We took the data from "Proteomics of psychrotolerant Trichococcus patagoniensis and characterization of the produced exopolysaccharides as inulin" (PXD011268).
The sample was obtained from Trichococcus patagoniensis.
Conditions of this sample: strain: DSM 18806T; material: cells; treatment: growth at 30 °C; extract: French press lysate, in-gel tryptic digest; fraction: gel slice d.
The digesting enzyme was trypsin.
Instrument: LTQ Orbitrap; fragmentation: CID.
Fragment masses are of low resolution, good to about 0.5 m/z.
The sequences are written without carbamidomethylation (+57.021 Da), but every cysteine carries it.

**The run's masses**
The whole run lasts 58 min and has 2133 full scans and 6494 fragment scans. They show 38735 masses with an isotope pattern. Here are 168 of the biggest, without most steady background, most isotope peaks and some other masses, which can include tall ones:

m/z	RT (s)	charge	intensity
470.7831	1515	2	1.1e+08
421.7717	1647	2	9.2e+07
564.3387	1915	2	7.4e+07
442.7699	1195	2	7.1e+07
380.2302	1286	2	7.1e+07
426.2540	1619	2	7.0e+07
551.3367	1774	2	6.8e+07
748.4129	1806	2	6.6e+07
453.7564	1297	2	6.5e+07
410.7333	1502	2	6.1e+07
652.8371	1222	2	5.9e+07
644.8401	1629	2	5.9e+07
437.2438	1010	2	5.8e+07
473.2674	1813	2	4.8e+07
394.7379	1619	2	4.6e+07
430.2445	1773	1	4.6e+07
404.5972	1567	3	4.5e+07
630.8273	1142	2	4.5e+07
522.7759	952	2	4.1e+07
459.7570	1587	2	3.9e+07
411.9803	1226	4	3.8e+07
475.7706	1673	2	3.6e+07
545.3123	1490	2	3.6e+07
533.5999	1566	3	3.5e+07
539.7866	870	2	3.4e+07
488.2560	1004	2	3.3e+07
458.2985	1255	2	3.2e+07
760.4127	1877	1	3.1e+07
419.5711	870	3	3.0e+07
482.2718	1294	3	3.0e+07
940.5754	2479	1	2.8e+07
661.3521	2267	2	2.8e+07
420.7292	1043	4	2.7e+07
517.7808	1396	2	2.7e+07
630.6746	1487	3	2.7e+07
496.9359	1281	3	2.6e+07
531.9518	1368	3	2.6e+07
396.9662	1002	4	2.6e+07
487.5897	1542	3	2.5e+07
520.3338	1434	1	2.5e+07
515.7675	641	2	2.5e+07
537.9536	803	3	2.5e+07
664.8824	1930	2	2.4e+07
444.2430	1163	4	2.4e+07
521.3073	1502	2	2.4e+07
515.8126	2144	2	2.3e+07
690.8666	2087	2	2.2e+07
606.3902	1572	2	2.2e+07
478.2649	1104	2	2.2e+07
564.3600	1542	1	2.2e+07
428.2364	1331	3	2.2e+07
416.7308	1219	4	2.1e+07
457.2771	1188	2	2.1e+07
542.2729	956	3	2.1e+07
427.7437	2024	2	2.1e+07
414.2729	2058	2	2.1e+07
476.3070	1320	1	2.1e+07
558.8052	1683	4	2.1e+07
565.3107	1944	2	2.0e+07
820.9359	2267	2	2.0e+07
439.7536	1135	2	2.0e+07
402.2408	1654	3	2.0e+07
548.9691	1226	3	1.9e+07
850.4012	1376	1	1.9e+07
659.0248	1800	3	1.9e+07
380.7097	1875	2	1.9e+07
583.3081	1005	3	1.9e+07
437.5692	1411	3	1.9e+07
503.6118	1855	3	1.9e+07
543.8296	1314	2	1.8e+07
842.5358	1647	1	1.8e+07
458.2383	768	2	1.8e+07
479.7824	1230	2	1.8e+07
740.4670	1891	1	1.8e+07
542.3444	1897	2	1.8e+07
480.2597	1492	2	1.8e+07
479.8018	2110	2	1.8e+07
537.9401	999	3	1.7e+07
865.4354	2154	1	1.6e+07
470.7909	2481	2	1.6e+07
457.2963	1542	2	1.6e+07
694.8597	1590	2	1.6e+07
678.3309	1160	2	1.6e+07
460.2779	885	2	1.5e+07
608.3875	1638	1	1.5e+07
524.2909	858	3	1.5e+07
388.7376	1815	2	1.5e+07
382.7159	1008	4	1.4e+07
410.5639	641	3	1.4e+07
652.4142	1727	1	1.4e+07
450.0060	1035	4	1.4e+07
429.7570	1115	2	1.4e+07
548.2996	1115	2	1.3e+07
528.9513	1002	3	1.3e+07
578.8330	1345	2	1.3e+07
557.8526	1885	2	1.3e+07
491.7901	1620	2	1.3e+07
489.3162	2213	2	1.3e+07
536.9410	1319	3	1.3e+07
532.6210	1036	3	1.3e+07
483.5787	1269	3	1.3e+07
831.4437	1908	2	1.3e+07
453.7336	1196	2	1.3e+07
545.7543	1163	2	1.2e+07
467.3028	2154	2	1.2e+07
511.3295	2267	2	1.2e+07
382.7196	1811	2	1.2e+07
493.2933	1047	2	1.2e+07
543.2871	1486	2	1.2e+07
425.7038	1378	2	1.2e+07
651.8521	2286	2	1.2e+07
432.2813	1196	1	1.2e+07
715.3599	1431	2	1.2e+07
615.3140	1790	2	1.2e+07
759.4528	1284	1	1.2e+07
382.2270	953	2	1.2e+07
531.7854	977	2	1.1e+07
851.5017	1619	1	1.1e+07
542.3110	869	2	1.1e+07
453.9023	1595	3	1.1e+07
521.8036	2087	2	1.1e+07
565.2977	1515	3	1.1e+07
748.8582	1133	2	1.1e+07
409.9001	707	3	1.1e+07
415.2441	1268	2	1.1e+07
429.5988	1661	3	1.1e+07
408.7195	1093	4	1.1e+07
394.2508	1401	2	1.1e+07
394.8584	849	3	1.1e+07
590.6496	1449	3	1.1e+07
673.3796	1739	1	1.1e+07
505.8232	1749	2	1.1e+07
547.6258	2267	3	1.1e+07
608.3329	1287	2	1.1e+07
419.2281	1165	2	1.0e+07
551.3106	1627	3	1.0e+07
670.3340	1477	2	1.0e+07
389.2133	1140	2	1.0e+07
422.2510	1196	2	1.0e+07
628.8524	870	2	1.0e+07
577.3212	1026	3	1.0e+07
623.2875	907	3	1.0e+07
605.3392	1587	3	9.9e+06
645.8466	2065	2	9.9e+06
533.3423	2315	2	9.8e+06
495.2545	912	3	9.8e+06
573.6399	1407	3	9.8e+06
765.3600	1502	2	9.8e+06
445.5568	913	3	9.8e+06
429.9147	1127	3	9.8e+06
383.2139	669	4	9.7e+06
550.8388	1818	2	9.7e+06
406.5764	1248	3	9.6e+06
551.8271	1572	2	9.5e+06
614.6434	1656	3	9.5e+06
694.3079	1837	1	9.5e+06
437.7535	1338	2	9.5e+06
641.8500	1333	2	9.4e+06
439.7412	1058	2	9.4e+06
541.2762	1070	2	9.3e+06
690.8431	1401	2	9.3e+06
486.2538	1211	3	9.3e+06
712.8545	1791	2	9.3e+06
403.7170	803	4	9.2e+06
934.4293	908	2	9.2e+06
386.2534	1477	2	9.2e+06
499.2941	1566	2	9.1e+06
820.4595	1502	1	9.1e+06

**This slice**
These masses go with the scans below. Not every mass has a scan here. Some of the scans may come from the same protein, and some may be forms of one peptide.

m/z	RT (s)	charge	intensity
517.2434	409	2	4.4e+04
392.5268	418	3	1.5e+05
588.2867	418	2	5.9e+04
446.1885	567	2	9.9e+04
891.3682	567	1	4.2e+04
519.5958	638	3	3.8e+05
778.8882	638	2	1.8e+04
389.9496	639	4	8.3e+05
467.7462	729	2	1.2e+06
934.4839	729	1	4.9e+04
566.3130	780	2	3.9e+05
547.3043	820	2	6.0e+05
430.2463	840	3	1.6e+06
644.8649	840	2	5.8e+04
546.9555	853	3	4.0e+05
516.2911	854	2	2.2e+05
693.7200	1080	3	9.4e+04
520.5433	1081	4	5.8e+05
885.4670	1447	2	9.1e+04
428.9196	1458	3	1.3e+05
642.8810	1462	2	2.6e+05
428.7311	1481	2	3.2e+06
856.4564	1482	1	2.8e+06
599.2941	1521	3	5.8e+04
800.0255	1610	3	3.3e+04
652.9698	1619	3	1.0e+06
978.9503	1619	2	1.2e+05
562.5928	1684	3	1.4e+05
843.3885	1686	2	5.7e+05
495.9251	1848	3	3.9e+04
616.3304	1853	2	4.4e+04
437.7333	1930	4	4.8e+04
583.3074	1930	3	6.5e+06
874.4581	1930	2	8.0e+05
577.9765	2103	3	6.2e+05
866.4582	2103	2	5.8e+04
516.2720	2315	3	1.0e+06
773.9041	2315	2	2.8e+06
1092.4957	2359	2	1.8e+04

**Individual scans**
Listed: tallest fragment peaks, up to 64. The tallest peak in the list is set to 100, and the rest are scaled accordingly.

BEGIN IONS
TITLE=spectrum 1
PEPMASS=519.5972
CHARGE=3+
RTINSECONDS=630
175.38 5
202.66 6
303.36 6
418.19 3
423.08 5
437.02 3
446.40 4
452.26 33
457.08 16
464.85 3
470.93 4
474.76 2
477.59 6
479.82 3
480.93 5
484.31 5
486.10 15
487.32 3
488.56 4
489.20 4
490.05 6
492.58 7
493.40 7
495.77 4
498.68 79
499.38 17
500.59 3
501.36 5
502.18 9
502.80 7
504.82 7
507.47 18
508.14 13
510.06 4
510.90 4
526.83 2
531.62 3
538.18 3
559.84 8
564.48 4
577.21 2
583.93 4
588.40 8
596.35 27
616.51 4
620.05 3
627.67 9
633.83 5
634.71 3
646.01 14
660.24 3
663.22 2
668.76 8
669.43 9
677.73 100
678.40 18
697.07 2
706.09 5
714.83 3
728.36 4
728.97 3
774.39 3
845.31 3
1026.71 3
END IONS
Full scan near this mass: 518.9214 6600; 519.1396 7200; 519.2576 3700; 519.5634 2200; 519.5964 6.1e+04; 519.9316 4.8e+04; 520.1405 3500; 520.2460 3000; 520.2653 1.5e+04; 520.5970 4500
Annotated peaks: 303.36: y2 +RK; 418.19: y3 +D; 660.24: y5 +EI; 774.39: y6 +N; 845.31: y7 +A; 596.35: y10^2+ +M[Oxidation]AK; 677.73: y11^2+ +Y; 452.26: y11^3+; 728.36: y12^2+ +T; 486.10: y12^3+; 627.67: b11^2+
Best candidate: TTYM[Oxidation]AKANEIDRK (0.99)
Protein: Large ribosomal subunit protein uL13 (rplM, A0A2T5IHD5)

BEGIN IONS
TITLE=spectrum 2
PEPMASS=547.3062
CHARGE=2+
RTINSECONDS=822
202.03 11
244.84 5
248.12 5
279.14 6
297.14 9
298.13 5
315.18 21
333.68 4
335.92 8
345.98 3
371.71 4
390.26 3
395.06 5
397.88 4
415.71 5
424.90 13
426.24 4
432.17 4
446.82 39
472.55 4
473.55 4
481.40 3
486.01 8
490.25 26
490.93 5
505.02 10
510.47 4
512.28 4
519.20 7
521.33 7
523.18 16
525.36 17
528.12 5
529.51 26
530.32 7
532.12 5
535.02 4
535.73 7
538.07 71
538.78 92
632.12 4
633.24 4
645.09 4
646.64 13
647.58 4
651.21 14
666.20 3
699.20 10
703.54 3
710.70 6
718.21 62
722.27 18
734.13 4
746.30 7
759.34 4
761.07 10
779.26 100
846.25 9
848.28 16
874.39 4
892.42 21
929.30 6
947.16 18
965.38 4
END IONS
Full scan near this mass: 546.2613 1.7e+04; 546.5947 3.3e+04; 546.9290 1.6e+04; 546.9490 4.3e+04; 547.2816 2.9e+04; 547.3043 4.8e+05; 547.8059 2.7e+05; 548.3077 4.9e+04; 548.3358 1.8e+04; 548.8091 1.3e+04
Annotated peaks: 248.12: y2 +TK; 395.06: y3 +F; 523.18: y4 +Q; 651.21: y5 +K; 722.27: y6 +A; 779.26: y7 +G; 892.42: y8 +L; 446.82: y8^2+; 490.25: y9^2+ +S; 202.03: b2 +NS; 315.18: b3 +L; 699.20: b7; 846.25: b8 +F; 633.24: y5-18; 874.39: y8-18; 297.14: b3-18; 929.30: b9-18; 538.07: parent-18^2+
Best candidate: NSLGAKQFTK (0.99)
Protein: Large ribosomal subunit protein uL13 (rplM, A0A2T5IHD5)

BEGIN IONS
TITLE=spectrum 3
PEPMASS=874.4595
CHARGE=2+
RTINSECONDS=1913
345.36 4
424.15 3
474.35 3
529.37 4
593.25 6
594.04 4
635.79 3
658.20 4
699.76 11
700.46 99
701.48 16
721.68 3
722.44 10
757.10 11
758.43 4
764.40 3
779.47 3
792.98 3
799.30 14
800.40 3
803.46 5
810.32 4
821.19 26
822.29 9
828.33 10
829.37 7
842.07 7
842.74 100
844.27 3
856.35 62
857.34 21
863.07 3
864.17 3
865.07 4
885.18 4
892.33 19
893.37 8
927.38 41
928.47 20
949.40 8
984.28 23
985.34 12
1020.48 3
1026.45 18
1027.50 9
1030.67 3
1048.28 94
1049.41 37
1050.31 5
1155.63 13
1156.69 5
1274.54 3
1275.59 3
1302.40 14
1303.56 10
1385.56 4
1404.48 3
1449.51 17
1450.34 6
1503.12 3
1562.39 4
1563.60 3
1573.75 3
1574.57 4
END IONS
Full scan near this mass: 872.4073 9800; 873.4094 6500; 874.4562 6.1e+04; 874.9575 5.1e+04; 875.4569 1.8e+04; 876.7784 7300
Annotated peaks: 345.36: y3 +VAR; 474.35: y4 +E; 700.46: y6 +PE; 799.30: y7 +V; 856.35: y8 +G; 927.38: y9 +A; 1026.45: y10 +V; 1155.63: y11 +E; 1302.40: y12 +F; 1449.51: y13 +M[Oxidation]; 593.25: b5; 722.44: b6 +E; 821.19: b7 +V; 892.33: b8 +A; 949.40: b9 +G; 1048.28: b10 +V; 1274.54: b12 +PE; 1573.75: b15 +EVA; 803.46: b7-18; 1385.56: b13-18; 1020.48: a10; 701.48: y6 13C; 800.40: y7 13C; 822.29: b7 13C; 857.34: y8 13C; 893.37: b8 13C; 928.47: y9 13C; 1027.50: y10 13C; 1049.41: b10 13C; 1156.69: y11 13C; 1275.59: b12 13C; 1303.56: y12 13C; 1450.34: y13 13C
Best candidate: GKIM[Oxidation]FEVAGVPEEVAR (0.99)
Protein: Large ribosomal subunit protein uL16 (rplP, A0A2T5IP78)

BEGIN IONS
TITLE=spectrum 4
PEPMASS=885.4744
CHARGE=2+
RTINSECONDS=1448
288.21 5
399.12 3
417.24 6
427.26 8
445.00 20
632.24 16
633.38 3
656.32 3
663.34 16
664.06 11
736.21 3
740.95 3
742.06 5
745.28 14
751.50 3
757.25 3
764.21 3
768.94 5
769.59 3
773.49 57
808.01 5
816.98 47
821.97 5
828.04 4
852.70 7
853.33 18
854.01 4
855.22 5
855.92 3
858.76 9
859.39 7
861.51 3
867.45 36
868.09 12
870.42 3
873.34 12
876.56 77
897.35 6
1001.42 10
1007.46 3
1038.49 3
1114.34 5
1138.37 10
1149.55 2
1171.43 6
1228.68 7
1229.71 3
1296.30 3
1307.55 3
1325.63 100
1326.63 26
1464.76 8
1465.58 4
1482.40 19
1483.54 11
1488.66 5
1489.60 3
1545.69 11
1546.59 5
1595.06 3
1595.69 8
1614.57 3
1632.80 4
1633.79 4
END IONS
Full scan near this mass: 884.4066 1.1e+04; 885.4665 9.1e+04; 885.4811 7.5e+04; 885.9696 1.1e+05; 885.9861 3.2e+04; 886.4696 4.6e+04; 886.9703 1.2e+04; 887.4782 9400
Annotated peaks: 288.21: y2 +LR; 417.24: y3 +E; 632.24: y6 +SAG; 745.28: y7 +I; 873.34: y8 +Q; 1001.42: y9 +K; 1171.43: y11 +GL; 1228.68: y12 +G; 1325.63: y13 +P; 663.34: y13^2+; 1488.66: y14 +Y; 1545.69: y15 +G; 773.49: y15^2+; 1632.80: y16 +S; 816.98: y16^2+; 445.00: b4; 897.35: b9; 1138.37: b11 +QI; 1595.69: b16; 399.12: y3-18; 1307.55: y13-18; 1007.46: b10-18; 876.56: parent-18^2+; 633.38: y6 13C; 1229.71: y12 13C; 1326.63: y13 13C; 1489.60: y14 13C; 1546.59: y15 13C; 1633.79: y16 13C
Best candidate: HSGYPGGLKQISAGELR (0.99)
Protein: Large ribosomal subunit protein uL13 (rplM, A0A2T5IHD5)

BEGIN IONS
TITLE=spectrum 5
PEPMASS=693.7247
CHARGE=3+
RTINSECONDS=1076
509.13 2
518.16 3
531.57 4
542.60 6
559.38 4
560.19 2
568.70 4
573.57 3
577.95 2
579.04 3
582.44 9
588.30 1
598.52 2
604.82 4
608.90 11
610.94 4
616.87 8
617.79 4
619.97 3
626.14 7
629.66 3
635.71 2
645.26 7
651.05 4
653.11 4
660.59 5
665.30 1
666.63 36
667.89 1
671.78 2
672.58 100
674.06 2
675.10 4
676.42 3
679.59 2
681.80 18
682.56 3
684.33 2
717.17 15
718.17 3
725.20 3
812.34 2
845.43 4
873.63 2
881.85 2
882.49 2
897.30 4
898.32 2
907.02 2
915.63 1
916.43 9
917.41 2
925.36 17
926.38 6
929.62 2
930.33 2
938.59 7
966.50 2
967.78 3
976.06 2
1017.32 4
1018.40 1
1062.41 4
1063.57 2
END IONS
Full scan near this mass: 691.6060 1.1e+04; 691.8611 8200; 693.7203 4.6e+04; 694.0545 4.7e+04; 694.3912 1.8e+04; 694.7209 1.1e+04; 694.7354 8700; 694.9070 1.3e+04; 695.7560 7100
Annotated peaks: 717.17: y7; 845.43: y8 +K; 916.43: y9 +A; 626.14: b6; 725.20: b7 +V; 925.36: b9 +SI; 1062.41: b10 +H; 582.44: b11^2+ +T; 681.80: b13^2+ +AK; 881.85: b17^2+; 608.90: b12-18^2+; 672.58: b13-18^2+; 718.17: y7 13C; 917.41: y9 13C; 926.38: b9 13C; 1063.57: b10 13C
Best candidate: AANRVNVSIHTAKPGM[Oxidation]VIGK (0.99)
Protein: Small ribosomal subunit protein uS3 (rpsC, A0A2T5IP89)

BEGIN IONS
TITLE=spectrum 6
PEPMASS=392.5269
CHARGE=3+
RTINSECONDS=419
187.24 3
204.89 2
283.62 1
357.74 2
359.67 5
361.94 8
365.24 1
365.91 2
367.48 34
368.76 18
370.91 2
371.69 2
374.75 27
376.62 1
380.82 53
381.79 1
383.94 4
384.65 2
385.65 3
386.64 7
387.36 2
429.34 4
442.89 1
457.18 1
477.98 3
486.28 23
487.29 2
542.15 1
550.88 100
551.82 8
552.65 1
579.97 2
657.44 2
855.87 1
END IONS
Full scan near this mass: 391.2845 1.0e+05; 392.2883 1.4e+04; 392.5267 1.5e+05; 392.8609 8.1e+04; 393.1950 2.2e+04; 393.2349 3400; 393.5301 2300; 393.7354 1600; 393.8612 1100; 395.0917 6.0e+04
Annotated peaks: 385.65: b7^2+; 429.34: b8^2+ +S; 486.28: b9^2+ +N; 550.88: b10^2+ +E; 367.48: b10^3+; 187.24: y2-18; 386.64: parent-18^3+
Best candidate: RKEIGGESNEG (0.90)
Protein: Large ribosomal subunit protein uL16 (rplP, A0A2T5IP78)

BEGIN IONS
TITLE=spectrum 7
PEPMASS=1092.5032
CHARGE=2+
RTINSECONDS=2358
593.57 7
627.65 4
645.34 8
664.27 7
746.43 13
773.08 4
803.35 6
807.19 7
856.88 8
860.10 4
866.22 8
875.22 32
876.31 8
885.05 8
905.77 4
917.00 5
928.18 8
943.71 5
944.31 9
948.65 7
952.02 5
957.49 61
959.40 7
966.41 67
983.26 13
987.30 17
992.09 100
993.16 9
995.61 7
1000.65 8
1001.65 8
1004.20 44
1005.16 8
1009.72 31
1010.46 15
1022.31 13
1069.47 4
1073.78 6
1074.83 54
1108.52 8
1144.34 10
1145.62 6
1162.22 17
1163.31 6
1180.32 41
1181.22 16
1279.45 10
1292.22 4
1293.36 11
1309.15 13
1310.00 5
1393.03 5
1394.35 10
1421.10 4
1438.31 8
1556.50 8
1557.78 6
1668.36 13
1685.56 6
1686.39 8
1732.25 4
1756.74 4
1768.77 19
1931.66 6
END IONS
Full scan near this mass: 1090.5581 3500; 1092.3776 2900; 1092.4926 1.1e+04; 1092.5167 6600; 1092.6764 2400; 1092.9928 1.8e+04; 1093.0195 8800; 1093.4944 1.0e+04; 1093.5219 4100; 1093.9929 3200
Annotated peaks: 645.34: y5; 746.43: y6 +T; 875.22: y7 +E; 1022.31: y8 +F; 1180.32: y10 +SA; 1279.45: y11 +V; 1556.50: y13 +YN; 1685.56: y14 +E; 1756.74: y15 +A; 992.09: y17^2+ +PE; 1004.20: b9; 1162.22: b11 +SA; 1438.31: b13 +FE; 1768.77: b16 +TKT; 1931.66: b17 +Y; 966.41: b17^2+; 1009.72: b18^2+ +S; 773.08: b7-18; 987.30: b9-17; 1144.34: b11-18; 1292.22: b12-17; 957.49: b17-18^2+; 876.31: y7 13C; 1005.16: b9 13C; 1181.22: y10 13C
Best candidate: SNPEAEYNVSAFETKTYSF (0.99)
Protein: UPF0298 protein C8U37_101231 (C8U37_101231, A0A2T5IRG8)

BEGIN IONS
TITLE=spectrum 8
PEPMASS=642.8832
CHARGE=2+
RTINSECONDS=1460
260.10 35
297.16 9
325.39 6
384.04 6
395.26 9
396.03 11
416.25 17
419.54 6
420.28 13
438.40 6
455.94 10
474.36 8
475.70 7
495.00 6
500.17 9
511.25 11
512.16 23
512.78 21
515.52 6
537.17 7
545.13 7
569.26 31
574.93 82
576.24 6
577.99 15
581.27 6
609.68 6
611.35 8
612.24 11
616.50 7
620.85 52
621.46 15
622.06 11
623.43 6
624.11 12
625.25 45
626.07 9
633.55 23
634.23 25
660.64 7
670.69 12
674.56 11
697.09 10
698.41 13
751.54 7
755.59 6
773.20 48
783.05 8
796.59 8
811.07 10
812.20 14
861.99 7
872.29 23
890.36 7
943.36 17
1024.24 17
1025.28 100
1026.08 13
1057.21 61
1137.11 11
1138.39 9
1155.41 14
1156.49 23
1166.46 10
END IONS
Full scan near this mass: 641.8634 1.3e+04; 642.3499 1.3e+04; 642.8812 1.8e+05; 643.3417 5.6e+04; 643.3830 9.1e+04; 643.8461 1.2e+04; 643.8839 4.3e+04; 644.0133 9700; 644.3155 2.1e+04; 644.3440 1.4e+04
Annotated peaks: 260.10: y2 +IK; 474.36: y4 +VD; 545.13: y5 +A; 773.20: y7 +VE; 872.29: y8 +V; 943.36: y9 +A; 1057.21: y10 +N; 1156.49: y11 +V; 512.16: b5; 611.35: b6 +V; 1025.28: b10; 1138.39: b11 +I; 395.26: b4-18; 396.03: b4-17; 495.00: b5-17; 633.55: parent-18^2+
Best candidate: KVNAVVEAVDIK (0.99)
Protein: PTS system IIB component (Gat family) (C8U37_110107, A0A2T5IK50)

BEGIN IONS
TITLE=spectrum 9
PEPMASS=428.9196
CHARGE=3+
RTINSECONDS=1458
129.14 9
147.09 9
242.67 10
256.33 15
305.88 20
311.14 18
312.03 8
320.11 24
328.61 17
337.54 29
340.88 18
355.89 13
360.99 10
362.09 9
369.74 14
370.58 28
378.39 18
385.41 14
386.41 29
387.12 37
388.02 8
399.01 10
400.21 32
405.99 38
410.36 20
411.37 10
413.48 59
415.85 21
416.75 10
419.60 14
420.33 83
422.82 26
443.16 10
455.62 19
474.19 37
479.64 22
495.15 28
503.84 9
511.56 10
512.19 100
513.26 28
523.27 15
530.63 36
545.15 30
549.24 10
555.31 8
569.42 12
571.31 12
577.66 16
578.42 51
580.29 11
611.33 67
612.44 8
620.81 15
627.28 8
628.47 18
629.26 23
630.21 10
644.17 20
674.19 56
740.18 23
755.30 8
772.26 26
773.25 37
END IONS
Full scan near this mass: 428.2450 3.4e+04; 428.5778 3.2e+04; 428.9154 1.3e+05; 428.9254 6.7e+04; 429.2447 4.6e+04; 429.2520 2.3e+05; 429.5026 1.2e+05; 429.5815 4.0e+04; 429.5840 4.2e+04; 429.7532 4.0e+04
Same neutral mass as scan 8, at another charge and at about the same time. Recurring here: that scan's b5, b6, y4, y5 and y7.
Annotated peaks: 147.09: y1 +K; 474.19: y4 +VDI; 545.15: y5 +A; 674.19: y6 +E; 337.54: y6^2+; 773.25: y7 +V; 387.12: y7^2+; 578.42: y11^2+; 512.19: b5; 611.33: b6 +V; 740.18: b7 +E; 370.58: b7^2+; 405.99: b8^2+ +A; 455.62: b9^2+ +V; 755.30: y7-18; 495.15: b5-17; 612.44: b6 13C
Best candidate: KVNAVVEAVDIK (0.90)
Protein: PTS system IIB component (Gat family) (C8U37_110107, A0A2T5IK50)

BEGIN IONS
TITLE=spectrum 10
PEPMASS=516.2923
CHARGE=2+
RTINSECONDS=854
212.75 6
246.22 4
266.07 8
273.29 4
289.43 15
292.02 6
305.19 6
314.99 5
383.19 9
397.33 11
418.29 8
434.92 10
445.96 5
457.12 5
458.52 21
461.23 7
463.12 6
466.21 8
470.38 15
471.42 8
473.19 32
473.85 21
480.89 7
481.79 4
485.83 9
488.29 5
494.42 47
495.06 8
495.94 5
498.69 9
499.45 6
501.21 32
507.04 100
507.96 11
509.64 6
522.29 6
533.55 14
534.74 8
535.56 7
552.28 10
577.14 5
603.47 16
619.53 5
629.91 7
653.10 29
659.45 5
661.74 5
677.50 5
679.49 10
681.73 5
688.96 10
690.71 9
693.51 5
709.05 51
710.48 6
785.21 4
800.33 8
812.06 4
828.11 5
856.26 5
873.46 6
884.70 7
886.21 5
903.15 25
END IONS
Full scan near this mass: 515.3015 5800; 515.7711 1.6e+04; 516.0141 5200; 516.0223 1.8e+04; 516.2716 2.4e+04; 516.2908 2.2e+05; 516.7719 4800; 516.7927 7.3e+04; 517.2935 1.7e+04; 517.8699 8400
Annotated peaks: 305.19: y3 +TGK; 418.29: y4 +L; 710.48: b6-17; 507.04: parent-18^2+
Best candidate: KELNELTGK (0.95)
Protein: Small ribosomal subunit protein uS3 (rpsC, A0A2T5IP89)

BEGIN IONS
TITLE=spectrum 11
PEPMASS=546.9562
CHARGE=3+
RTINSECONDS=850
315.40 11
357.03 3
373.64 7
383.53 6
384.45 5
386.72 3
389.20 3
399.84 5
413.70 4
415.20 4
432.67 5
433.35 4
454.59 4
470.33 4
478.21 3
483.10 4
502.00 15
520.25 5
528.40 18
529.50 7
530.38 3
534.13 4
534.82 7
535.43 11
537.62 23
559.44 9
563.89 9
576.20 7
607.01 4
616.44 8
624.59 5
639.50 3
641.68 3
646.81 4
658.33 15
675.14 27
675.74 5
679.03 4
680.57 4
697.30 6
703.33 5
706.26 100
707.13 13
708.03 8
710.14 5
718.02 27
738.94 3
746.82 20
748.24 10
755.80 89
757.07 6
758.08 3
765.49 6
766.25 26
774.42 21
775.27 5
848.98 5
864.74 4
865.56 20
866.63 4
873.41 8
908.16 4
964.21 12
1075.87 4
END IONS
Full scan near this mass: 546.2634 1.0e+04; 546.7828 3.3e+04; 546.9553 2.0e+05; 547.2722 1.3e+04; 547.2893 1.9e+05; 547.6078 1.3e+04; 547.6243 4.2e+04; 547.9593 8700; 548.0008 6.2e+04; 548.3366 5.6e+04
Annotated peaks: none
Best candidate: no peptide assigned

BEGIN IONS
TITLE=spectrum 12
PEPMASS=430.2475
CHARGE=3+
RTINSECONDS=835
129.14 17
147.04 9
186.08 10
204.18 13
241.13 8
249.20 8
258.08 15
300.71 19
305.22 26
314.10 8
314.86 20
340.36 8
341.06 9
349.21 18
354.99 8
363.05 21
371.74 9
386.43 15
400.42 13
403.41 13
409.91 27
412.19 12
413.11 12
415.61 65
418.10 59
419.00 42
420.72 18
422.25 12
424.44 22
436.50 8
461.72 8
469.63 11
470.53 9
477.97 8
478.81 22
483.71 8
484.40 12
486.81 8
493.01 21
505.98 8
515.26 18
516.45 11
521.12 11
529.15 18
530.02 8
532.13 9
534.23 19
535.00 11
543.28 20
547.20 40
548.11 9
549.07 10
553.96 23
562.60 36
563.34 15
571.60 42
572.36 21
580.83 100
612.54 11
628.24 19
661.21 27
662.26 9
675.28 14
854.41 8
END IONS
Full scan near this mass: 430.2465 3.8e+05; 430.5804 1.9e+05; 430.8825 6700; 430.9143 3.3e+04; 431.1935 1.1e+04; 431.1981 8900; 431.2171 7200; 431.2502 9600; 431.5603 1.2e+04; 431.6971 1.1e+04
Annotated peaks: 147.04: y1 +K; 305.22: y3 +TG; 418.10: y4 +L; 547.20: y5 +E; 661.21: y6 +N; 258.08: b2 +TR; 515.26: b4 +KE; 628.24: b5 +L; 314.86: b5^2+; 371.74: b6^2+ +N; 436.50: b7^2+ +E; 543.28: b9^2+ +LT; 571.60: b10^2+ +G; 241.13: b2-17; 854.41: b7-17; 483.71: b8-18^2+; 534.23: b9-18^2+; 424.44: parent-18^3+; 548.11: y5 13C; 662.26: y6 13C
Best candidate: TRKELNELTGK (0.99)
Protein: Small ribosomal subunit protein uS3 (rpsC, A0A2T5IP89)

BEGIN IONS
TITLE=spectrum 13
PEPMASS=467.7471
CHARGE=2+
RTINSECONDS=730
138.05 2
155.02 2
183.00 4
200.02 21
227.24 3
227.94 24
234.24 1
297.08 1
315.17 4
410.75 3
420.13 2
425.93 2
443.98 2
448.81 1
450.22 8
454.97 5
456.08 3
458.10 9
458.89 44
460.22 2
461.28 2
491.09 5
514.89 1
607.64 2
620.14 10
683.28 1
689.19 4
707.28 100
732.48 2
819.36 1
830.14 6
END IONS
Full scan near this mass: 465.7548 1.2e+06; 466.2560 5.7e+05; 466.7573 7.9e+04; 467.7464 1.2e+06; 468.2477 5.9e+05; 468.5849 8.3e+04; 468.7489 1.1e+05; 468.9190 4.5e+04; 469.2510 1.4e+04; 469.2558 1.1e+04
Annotated peaks: 420.13: y4; 491.09: y5 +A; 620.14: y6 +E; 707.28: y7 +S; 410.75: y8^2+ +L; 227.94: b2 +NL; 689.19: y7-18; 200.02: a2; 458.89: parent-18^2+
Best candidate: NLSEASVSK (0.99)
Protein: Small ribosomal subunit protein uS3 (rpsC, A0A2T5IP89)

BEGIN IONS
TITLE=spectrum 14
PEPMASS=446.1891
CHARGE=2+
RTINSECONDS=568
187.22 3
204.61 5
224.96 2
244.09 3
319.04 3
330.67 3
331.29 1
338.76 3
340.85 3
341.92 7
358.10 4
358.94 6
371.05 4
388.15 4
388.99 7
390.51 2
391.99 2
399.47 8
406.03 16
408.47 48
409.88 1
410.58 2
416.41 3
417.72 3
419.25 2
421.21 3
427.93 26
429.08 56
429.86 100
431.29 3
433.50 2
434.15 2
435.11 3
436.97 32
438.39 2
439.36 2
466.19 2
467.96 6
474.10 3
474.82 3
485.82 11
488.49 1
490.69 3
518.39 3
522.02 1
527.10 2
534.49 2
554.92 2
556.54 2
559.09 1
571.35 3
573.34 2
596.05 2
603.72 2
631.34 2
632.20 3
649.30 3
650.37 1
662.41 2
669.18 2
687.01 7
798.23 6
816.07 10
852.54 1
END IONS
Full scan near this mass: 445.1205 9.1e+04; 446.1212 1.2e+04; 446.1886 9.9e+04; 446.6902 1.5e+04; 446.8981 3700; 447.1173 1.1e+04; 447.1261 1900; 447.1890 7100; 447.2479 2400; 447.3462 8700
Annotated peaks: 319.04: y3 +NEG; 406.03: y4 +S; 485.82: b5; 687.01: b7 +SN; 816.07: b8 +E; 388.99: y4-17; 467.96: b5-18; 554.92: b6-18; 669.18: b7-18; 798.23: b8-18; 436.97: parent-18^2+
Best candidate: EIGGESNEG (0.99)
Protein: Large ribosomal subunit protein uL16 (rplP, A0A2T5IP78)

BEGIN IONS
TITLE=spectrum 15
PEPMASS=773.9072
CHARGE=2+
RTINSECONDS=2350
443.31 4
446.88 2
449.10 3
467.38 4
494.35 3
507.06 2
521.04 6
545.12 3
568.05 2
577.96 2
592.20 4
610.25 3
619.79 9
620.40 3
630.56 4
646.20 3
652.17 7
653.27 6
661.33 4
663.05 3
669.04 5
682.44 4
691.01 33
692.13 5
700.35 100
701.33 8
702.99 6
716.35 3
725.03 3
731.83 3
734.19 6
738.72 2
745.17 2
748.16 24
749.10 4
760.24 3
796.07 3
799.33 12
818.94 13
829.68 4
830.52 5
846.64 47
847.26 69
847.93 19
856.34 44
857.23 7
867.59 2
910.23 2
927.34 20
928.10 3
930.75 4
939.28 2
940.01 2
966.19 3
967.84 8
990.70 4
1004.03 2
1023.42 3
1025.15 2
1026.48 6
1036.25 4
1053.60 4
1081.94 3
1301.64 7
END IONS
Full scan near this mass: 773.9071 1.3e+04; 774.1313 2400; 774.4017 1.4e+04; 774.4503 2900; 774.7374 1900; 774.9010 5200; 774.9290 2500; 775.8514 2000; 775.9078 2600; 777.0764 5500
Relative to scan 3, this peptide measures about 201.10 Da lighter. The peaks in common include scan 3's y6, y7, y8, y9 and y10. Moved by the same mass: that scan's b6 to 521.04 (b4 here), b7 to 620.40 (b5 here), b8 to 691.01 (b6 here), b9 to 748.16 (b7 here), b10 to 847.26 (b8 here).
Annotated peaks: 700.35: y6; 799.33: y7 +V; 856.34: y8 +G; 927.34: y9 +A; 1026.48: y10 +V; 521.04: b4; 620.40: b5 +V; 691.01: b6 +A; 748.16: b7 +G; 847.26: b8 +V; 1301.64: b12; 592.20: a5; 692.13: b6 13C; 701.33: y6 13C; 749.10: b7 13C; 857.23: y8 13C
Best candidate: IMFEVAGVPEEVAR (0.99)
Protein: Large ribosomal subunit protein uL16 (rplP, A0A2T5IP78)

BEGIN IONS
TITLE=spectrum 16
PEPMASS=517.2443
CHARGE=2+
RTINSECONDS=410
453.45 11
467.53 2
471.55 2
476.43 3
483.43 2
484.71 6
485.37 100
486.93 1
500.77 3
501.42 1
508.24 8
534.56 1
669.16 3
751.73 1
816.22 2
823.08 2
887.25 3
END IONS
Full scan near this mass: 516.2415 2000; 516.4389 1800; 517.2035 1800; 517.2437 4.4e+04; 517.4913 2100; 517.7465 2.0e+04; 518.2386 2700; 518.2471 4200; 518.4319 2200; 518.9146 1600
Annotated peaks: 669.16: b5; 816.22: b6 +M[Oxidation]; 887.25: b7 +A; 508.24: parent-18^2+
Best candidate: M[Oxidation]RTTYM[Oxidation]AK (0.90)
Protein: Large ribosomal subunit protein uL13 (rplM, A0A2T5IHD5)

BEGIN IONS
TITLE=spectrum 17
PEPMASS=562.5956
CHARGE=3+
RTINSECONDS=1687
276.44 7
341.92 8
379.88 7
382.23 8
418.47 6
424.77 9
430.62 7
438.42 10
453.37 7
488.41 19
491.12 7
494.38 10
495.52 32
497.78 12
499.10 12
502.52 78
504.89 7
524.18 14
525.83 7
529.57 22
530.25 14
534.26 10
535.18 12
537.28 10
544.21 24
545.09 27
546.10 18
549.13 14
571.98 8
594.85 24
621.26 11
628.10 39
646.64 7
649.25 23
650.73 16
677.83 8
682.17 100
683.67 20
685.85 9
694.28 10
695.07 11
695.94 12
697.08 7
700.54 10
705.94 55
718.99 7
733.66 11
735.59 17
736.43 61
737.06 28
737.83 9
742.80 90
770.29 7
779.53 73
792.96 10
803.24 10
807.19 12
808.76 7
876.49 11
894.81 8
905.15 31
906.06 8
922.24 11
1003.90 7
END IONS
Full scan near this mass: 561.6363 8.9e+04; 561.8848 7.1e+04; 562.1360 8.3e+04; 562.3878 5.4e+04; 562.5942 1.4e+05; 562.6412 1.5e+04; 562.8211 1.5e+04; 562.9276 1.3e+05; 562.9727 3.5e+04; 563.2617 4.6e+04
Relative to scan 7, this peptide measures about 498.23 Da lighter. Shifted by that mass, divided by the ion's charge: scan 7's y8 to 524.18 (y4 here), y10 to 682.17 (y6 here), y17^2+ to 742.80 (y13^2+ here).
Annotated peaks: 524.18: y4; 682.17: y6 +SA; 529.57: y9^2+ +YNV; 694.28: y12^2+ +EAE; 742.80: y13^2+ +P; 499.10: b5; 628.10: b6 +E; 905.15: b8 +YN; 502.52: b9^2+ +V; 770.29: b14^2+; 382.23: y7-18^2+; 537.28: b10-18^2+; 906.06: b8 13C
Best candidate: SNPEAEYNVSAFETK (0.99)
Protein: UPF0298 protein C8U37_101231 (C8U37_101231, A0A2T5IRG8)

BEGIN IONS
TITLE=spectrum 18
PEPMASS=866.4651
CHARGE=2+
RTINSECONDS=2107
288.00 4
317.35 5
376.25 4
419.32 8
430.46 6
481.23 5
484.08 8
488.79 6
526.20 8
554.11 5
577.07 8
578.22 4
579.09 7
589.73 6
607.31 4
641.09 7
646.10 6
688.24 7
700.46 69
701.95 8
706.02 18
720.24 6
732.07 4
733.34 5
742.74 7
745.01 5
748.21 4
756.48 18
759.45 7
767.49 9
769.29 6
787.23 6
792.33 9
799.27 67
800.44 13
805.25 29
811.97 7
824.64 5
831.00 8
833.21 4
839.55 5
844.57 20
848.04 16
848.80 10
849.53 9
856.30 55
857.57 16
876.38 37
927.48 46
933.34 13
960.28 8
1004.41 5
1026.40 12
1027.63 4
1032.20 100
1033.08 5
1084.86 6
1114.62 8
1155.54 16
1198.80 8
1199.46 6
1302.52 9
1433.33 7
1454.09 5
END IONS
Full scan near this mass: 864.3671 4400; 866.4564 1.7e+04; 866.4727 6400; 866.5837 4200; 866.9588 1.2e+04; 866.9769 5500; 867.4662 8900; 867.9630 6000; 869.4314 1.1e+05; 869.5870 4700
Against scan 3, the neutral mass is about 15.99 Da lighter. Recurring here: that scan's y6, y7, y8, y9, y10, y11 and y12. Shifted by that mass: scan 3's b5 to 577.07, b6 to 706.02, b7 to 805.25, b8 to 876.38, b9 to 933.34.
Annotated peaks: 700.46: y6; 799.27: y7 +V; 856.30: y8 +G; 927.48: y9 +A; 1026.40: y10 +V; 1155.54: y11 +E; 1302.52: y12 +F; 577.07: b5; 706.02: b6 +E; 805.25: b7 +V; 876.38: b8 +A; 933.34: b9 +G; 688.24: b6-18; 787.23: b7-18; 1004.41: a10; 857.57: parent-18^2+; 800.44: y7 13C
Best candidate: GKIMFEVAGVPEEVAR (0.99)
Protein: Large ribosomal subunit protein uL16 (rplP, A0A2T5IP78)

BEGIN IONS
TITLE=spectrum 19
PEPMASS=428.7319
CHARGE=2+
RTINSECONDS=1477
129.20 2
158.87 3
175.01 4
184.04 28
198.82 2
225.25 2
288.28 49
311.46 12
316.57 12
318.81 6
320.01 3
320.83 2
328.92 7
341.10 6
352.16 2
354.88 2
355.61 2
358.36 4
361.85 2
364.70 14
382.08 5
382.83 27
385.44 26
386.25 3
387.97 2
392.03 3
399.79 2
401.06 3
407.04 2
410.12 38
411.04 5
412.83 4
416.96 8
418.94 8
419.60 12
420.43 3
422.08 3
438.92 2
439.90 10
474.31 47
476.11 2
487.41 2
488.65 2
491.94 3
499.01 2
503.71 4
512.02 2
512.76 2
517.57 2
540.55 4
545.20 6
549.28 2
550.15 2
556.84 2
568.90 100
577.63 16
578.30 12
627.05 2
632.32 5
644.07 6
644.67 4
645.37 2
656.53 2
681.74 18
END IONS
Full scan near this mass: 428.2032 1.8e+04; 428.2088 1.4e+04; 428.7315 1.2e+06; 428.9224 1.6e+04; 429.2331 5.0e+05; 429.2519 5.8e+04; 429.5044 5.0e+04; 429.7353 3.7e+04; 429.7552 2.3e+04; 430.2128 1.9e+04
Compared with scan 4, the neutral mass is about 913.48 Da lighter. Shared peaks include scan 4's y2 and y3. Shifted by that mass, divided by the ion's charge: scan 4's y15^2+ to 316.57 (y6^2+ here).
Annotated peaks: 175.01: y1 +R; 288.28: y2 +L; 416.96: y3 +E; 474.31: y4 +G; 545.20: y5 +A; 316.57: y6^2+ +S; 382.83: b4; 439.90: b5 +G; 568.90: b6 +E; 422.08: b5-18; 419.60: parent-18^2+
Best candidate: [Gln->pyro-Glu]-QISAGELR (0.98)
Protein: Large ribosomal subunit protein uL13 (rplM, A0A2T5IHD5)

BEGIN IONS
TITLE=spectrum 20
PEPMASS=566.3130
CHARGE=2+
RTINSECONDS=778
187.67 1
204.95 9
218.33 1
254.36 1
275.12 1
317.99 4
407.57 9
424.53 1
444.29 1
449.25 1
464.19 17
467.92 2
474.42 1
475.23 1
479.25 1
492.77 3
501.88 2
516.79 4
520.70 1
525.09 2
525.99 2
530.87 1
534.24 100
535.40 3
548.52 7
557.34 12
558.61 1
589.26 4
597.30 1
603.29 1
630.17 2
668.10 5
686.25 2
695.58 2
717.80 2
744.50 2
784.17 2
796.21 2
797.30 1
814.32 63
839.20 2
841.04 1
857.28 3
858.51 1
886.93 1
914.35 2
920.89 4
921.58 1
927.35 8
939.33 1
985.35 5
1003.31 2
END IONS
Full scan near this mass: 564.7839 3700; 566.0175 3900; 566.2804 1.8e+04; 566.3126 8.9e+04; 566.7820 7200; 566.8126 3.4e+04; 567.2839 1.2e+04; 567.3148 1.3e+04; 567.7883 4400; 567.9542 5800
Annotated peaks: 589.26: y6; 814.32: y8 +PK; 407.57: y8^2+; 927.35: y9 +L; 464.19: y9^2+; 204.95: b2 +GM[Oxidation]; 317.99: b3 +L; 857.28: b8; 985.35: b10 +GA; 796.21: y8-18; 557.34: parent-18^2+
Best candidate: GM[Oxidation]LPKNSLGAK (0.99)
Protein: Large ribosomal subunit protein uL13 (rplM, A0A2T5IHD5)

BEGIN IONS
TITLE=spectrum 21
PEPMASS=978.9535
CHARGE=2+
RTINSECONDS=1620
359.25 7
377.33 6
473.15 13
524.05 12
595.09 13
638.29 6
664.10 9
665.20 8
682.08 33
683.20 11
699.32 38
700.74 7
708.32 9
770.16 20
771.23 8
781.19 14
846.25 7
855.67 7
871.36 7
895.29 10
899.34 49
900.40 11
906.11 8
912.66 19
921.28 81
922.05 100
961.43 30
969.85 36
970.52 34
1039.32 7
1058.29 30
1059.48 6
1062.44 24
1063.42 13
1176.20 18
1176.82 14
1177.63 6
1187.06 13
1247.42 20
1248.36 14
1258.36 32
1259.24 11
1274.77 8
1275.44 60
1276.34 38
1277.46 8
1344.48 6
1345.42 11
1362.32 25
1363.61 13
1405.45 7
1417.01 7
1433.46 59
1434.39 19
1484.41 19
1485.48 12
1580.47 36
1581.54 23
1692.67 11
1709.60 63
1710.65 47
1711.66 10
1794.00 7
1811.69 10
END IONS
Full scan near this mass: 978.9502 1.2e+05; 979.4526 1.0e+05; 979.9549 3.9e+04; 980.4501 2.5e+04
Compared with scan 17, the neutral mass is about 271.13 Da heavier. The peaks in common include scan 17's y4 and y6. Shifted by that mass, divided by the ion's charge: that scan's b5 to 770.16 (b7 here), b6 to 899.34 (b8 here), b8 to 1176.20 (b10 here), b9^2+ to 638.29 (b11^2+ here).
Annotated peaks: 524.05: y4; 595.09: y5 +A; 682.08: y6 +S; 781.19: y7 +V; 895.29: y8 +N; 1058.29: y9 +Y; 1258.36: y11 +AE; 1484.41: y13 +PE; 921.28: y16^2+ +RSN; 473.15: b4; 699.32: b6 +PE; 770.16: b7 +A; 899.34: b8 +E; 1062.44: b9 +Y; 1176.20: b10 +N; 1275.44: b11 +V; 638.29: b11^2+; 1362.32: b12 +S; 1433.46: b13 +A; 1580.47: b14 +F; 1709.60: b15 +E; 664.10: y6-18; 1344.48: b12-18; 1345.42: b12-17; 1692.67: b15-17; 871.36: a8; 1247.42: a11; 1405.45: a13; 969.85: parent-18^2+; 683.20: y6 13C; 771.23: b7 13C; 900.40: b8 13C; 1059.48: y9 13C; 1063.42: b9 13C; 1259.24: y11 13C; 1276.34: b11 13C; 1434.39: b13 13C; 1485.48: y13 13C; 1581.54: b14 13C; 1710.65: b15 13C
Best candidate: DRSNPEAEYNVSAFETK (0.99)
Protein: UPF0298 protein C8U37_101231 (C8U37_101231, A0A2T5IRG8)

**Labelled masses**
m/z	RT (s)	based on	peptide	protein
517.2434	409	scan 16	M[Oxidation]RTTYM[Oxidation]AK	rplM
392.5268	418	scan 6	RKEIGGESNEG	rplP
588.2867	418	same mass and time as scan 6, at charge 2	RKEIGGESNEG	rplP
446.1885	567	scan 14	EIGGESNEG	rplP
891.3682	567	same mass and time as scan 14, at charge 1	EIGGESNEG	rplP
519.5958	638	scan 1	TTYM[Oxidation]AKANEIDRK	rplM
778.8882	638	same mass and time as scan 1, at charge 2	TTYM[Oxidation]AKANEIDRK	rplM
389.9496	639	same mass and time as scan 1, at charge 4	TTYM[Oxidation]AKANEIDRK	rplM
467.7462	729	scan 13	NLSEASVSK	rpsC
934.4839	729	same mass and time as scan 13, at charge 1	NLSEASVSK	rpsC
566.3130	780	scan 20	GM[Oxidation]LPKNSLGAK	rplM
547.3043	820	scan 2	NSLGAKQFTK	rplM
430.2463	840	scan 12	TRKELNELTGK	rpsC
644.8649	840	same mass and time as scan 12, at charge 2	TRKELNELTGK	rpsC
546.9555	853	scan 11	unlabelled	-
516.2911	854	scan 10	KELNELTGK	rpsC
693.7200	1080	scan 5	AANRVNVSIHTAKPGM[Oxidation]VIGK	rpsC
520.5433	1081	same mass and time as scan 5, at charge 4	AANRVNVSIHTAKPGM[Oxidation]VIGK	rpsC
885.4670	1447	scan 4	HSGYPGGLKQISAGELR	rplM
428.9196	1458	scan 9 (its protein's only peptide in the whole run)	KVNAVVEAVDIK	PTS system IIB component (Gat family) (A0A2T5IK50) (rests on one peptide)
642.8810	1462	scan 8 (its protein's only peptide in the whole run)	KVNAVVEAVDIK	PTS system IIB component (Gat family) (A0A2T5IK50) (rests on one peptide)
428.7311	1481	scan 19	[Gln->pyro-Glu]-QISAGELR	rplM
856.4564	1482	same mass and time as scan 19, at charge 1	[Gln->pyro-Glu]-QISAGELR	rplM
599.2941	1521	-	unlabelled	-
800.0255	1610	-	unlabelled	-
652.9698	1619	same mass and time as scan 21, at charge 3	DRSNPEAEYNVSAFETK	UPF0298 protein C8U37_101231 (A0A2T5IRG8)
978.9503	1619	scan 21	DRSNPEAEYNVSAFETK	UPF0298 protein C8U37_101231 (A0A2T5IRG8)
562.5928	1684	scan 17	SNPEAEYNVSAFETK	UPF0298 protein C8U37_101231 (A0A2T5IRG8)
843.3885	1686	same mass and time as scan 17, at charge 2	SNPEAEYNVSAFETK	UPF0298 protein C8U37_101231 (A0A2T5IRG8)
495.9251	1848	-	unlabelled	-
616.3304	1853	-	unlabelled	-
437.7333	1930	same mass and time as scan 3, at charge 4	GKIM[Oxidation]FEVAGVPEEVAR	rplP
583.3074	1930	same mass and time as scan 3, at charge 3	GKIM[Oxidation]FEVAGVPEEVAR	rplP
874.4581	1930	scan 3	GKIM[Oxidation]FEVAGVPEEVAR	rplP
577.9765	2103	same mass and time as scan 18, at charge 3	GKIMFEVAGVPEEVAR	rplP
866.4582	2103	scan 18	GKIMFEVAGVPEEVAR	rplP
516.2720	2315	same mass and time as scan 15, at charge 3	IMFEVAGVPEEVAR	rplP
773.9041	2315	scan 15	IMFEVAGVPEEVAR	rplP
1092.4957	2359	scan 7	SNPEAEYNVSAFETKTYSF	UPF0298 protein C8U37_101231 (A0A2T5IRG8)

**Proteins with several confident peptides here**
- Scans 1, 2, 4, 16, 19 and 20: 6 peptides of Large ribosomal subunit protein uL13 (rplM, A0A2T5IHD5). These scans cover residues 1-15, 78-94 and 108-122 of its 147 residues.
- Scans 3, 6, 14, 15 and 18: 4 peptides of Large ribosomal subunit protein uL16 (rplP, A0A2T5IP78). These scans cover residues 100-115 and 134-144 of its 144 residues.
- Scans 5, 10, 12 and 13: 4 peptides of Small ribosomal subunit protein uS3 (rpsC, A0A2T5IP89). These scans cover residues 45-53, 59-78 and 86-96 of its 218 residues.
- Scans 7, 17 and 21: 3 peptides of UPF0298 protein C8U37_101231 (C8U37_101231, A0A2T5IRG8). These scans cover residues 86-106 of its 106 residues.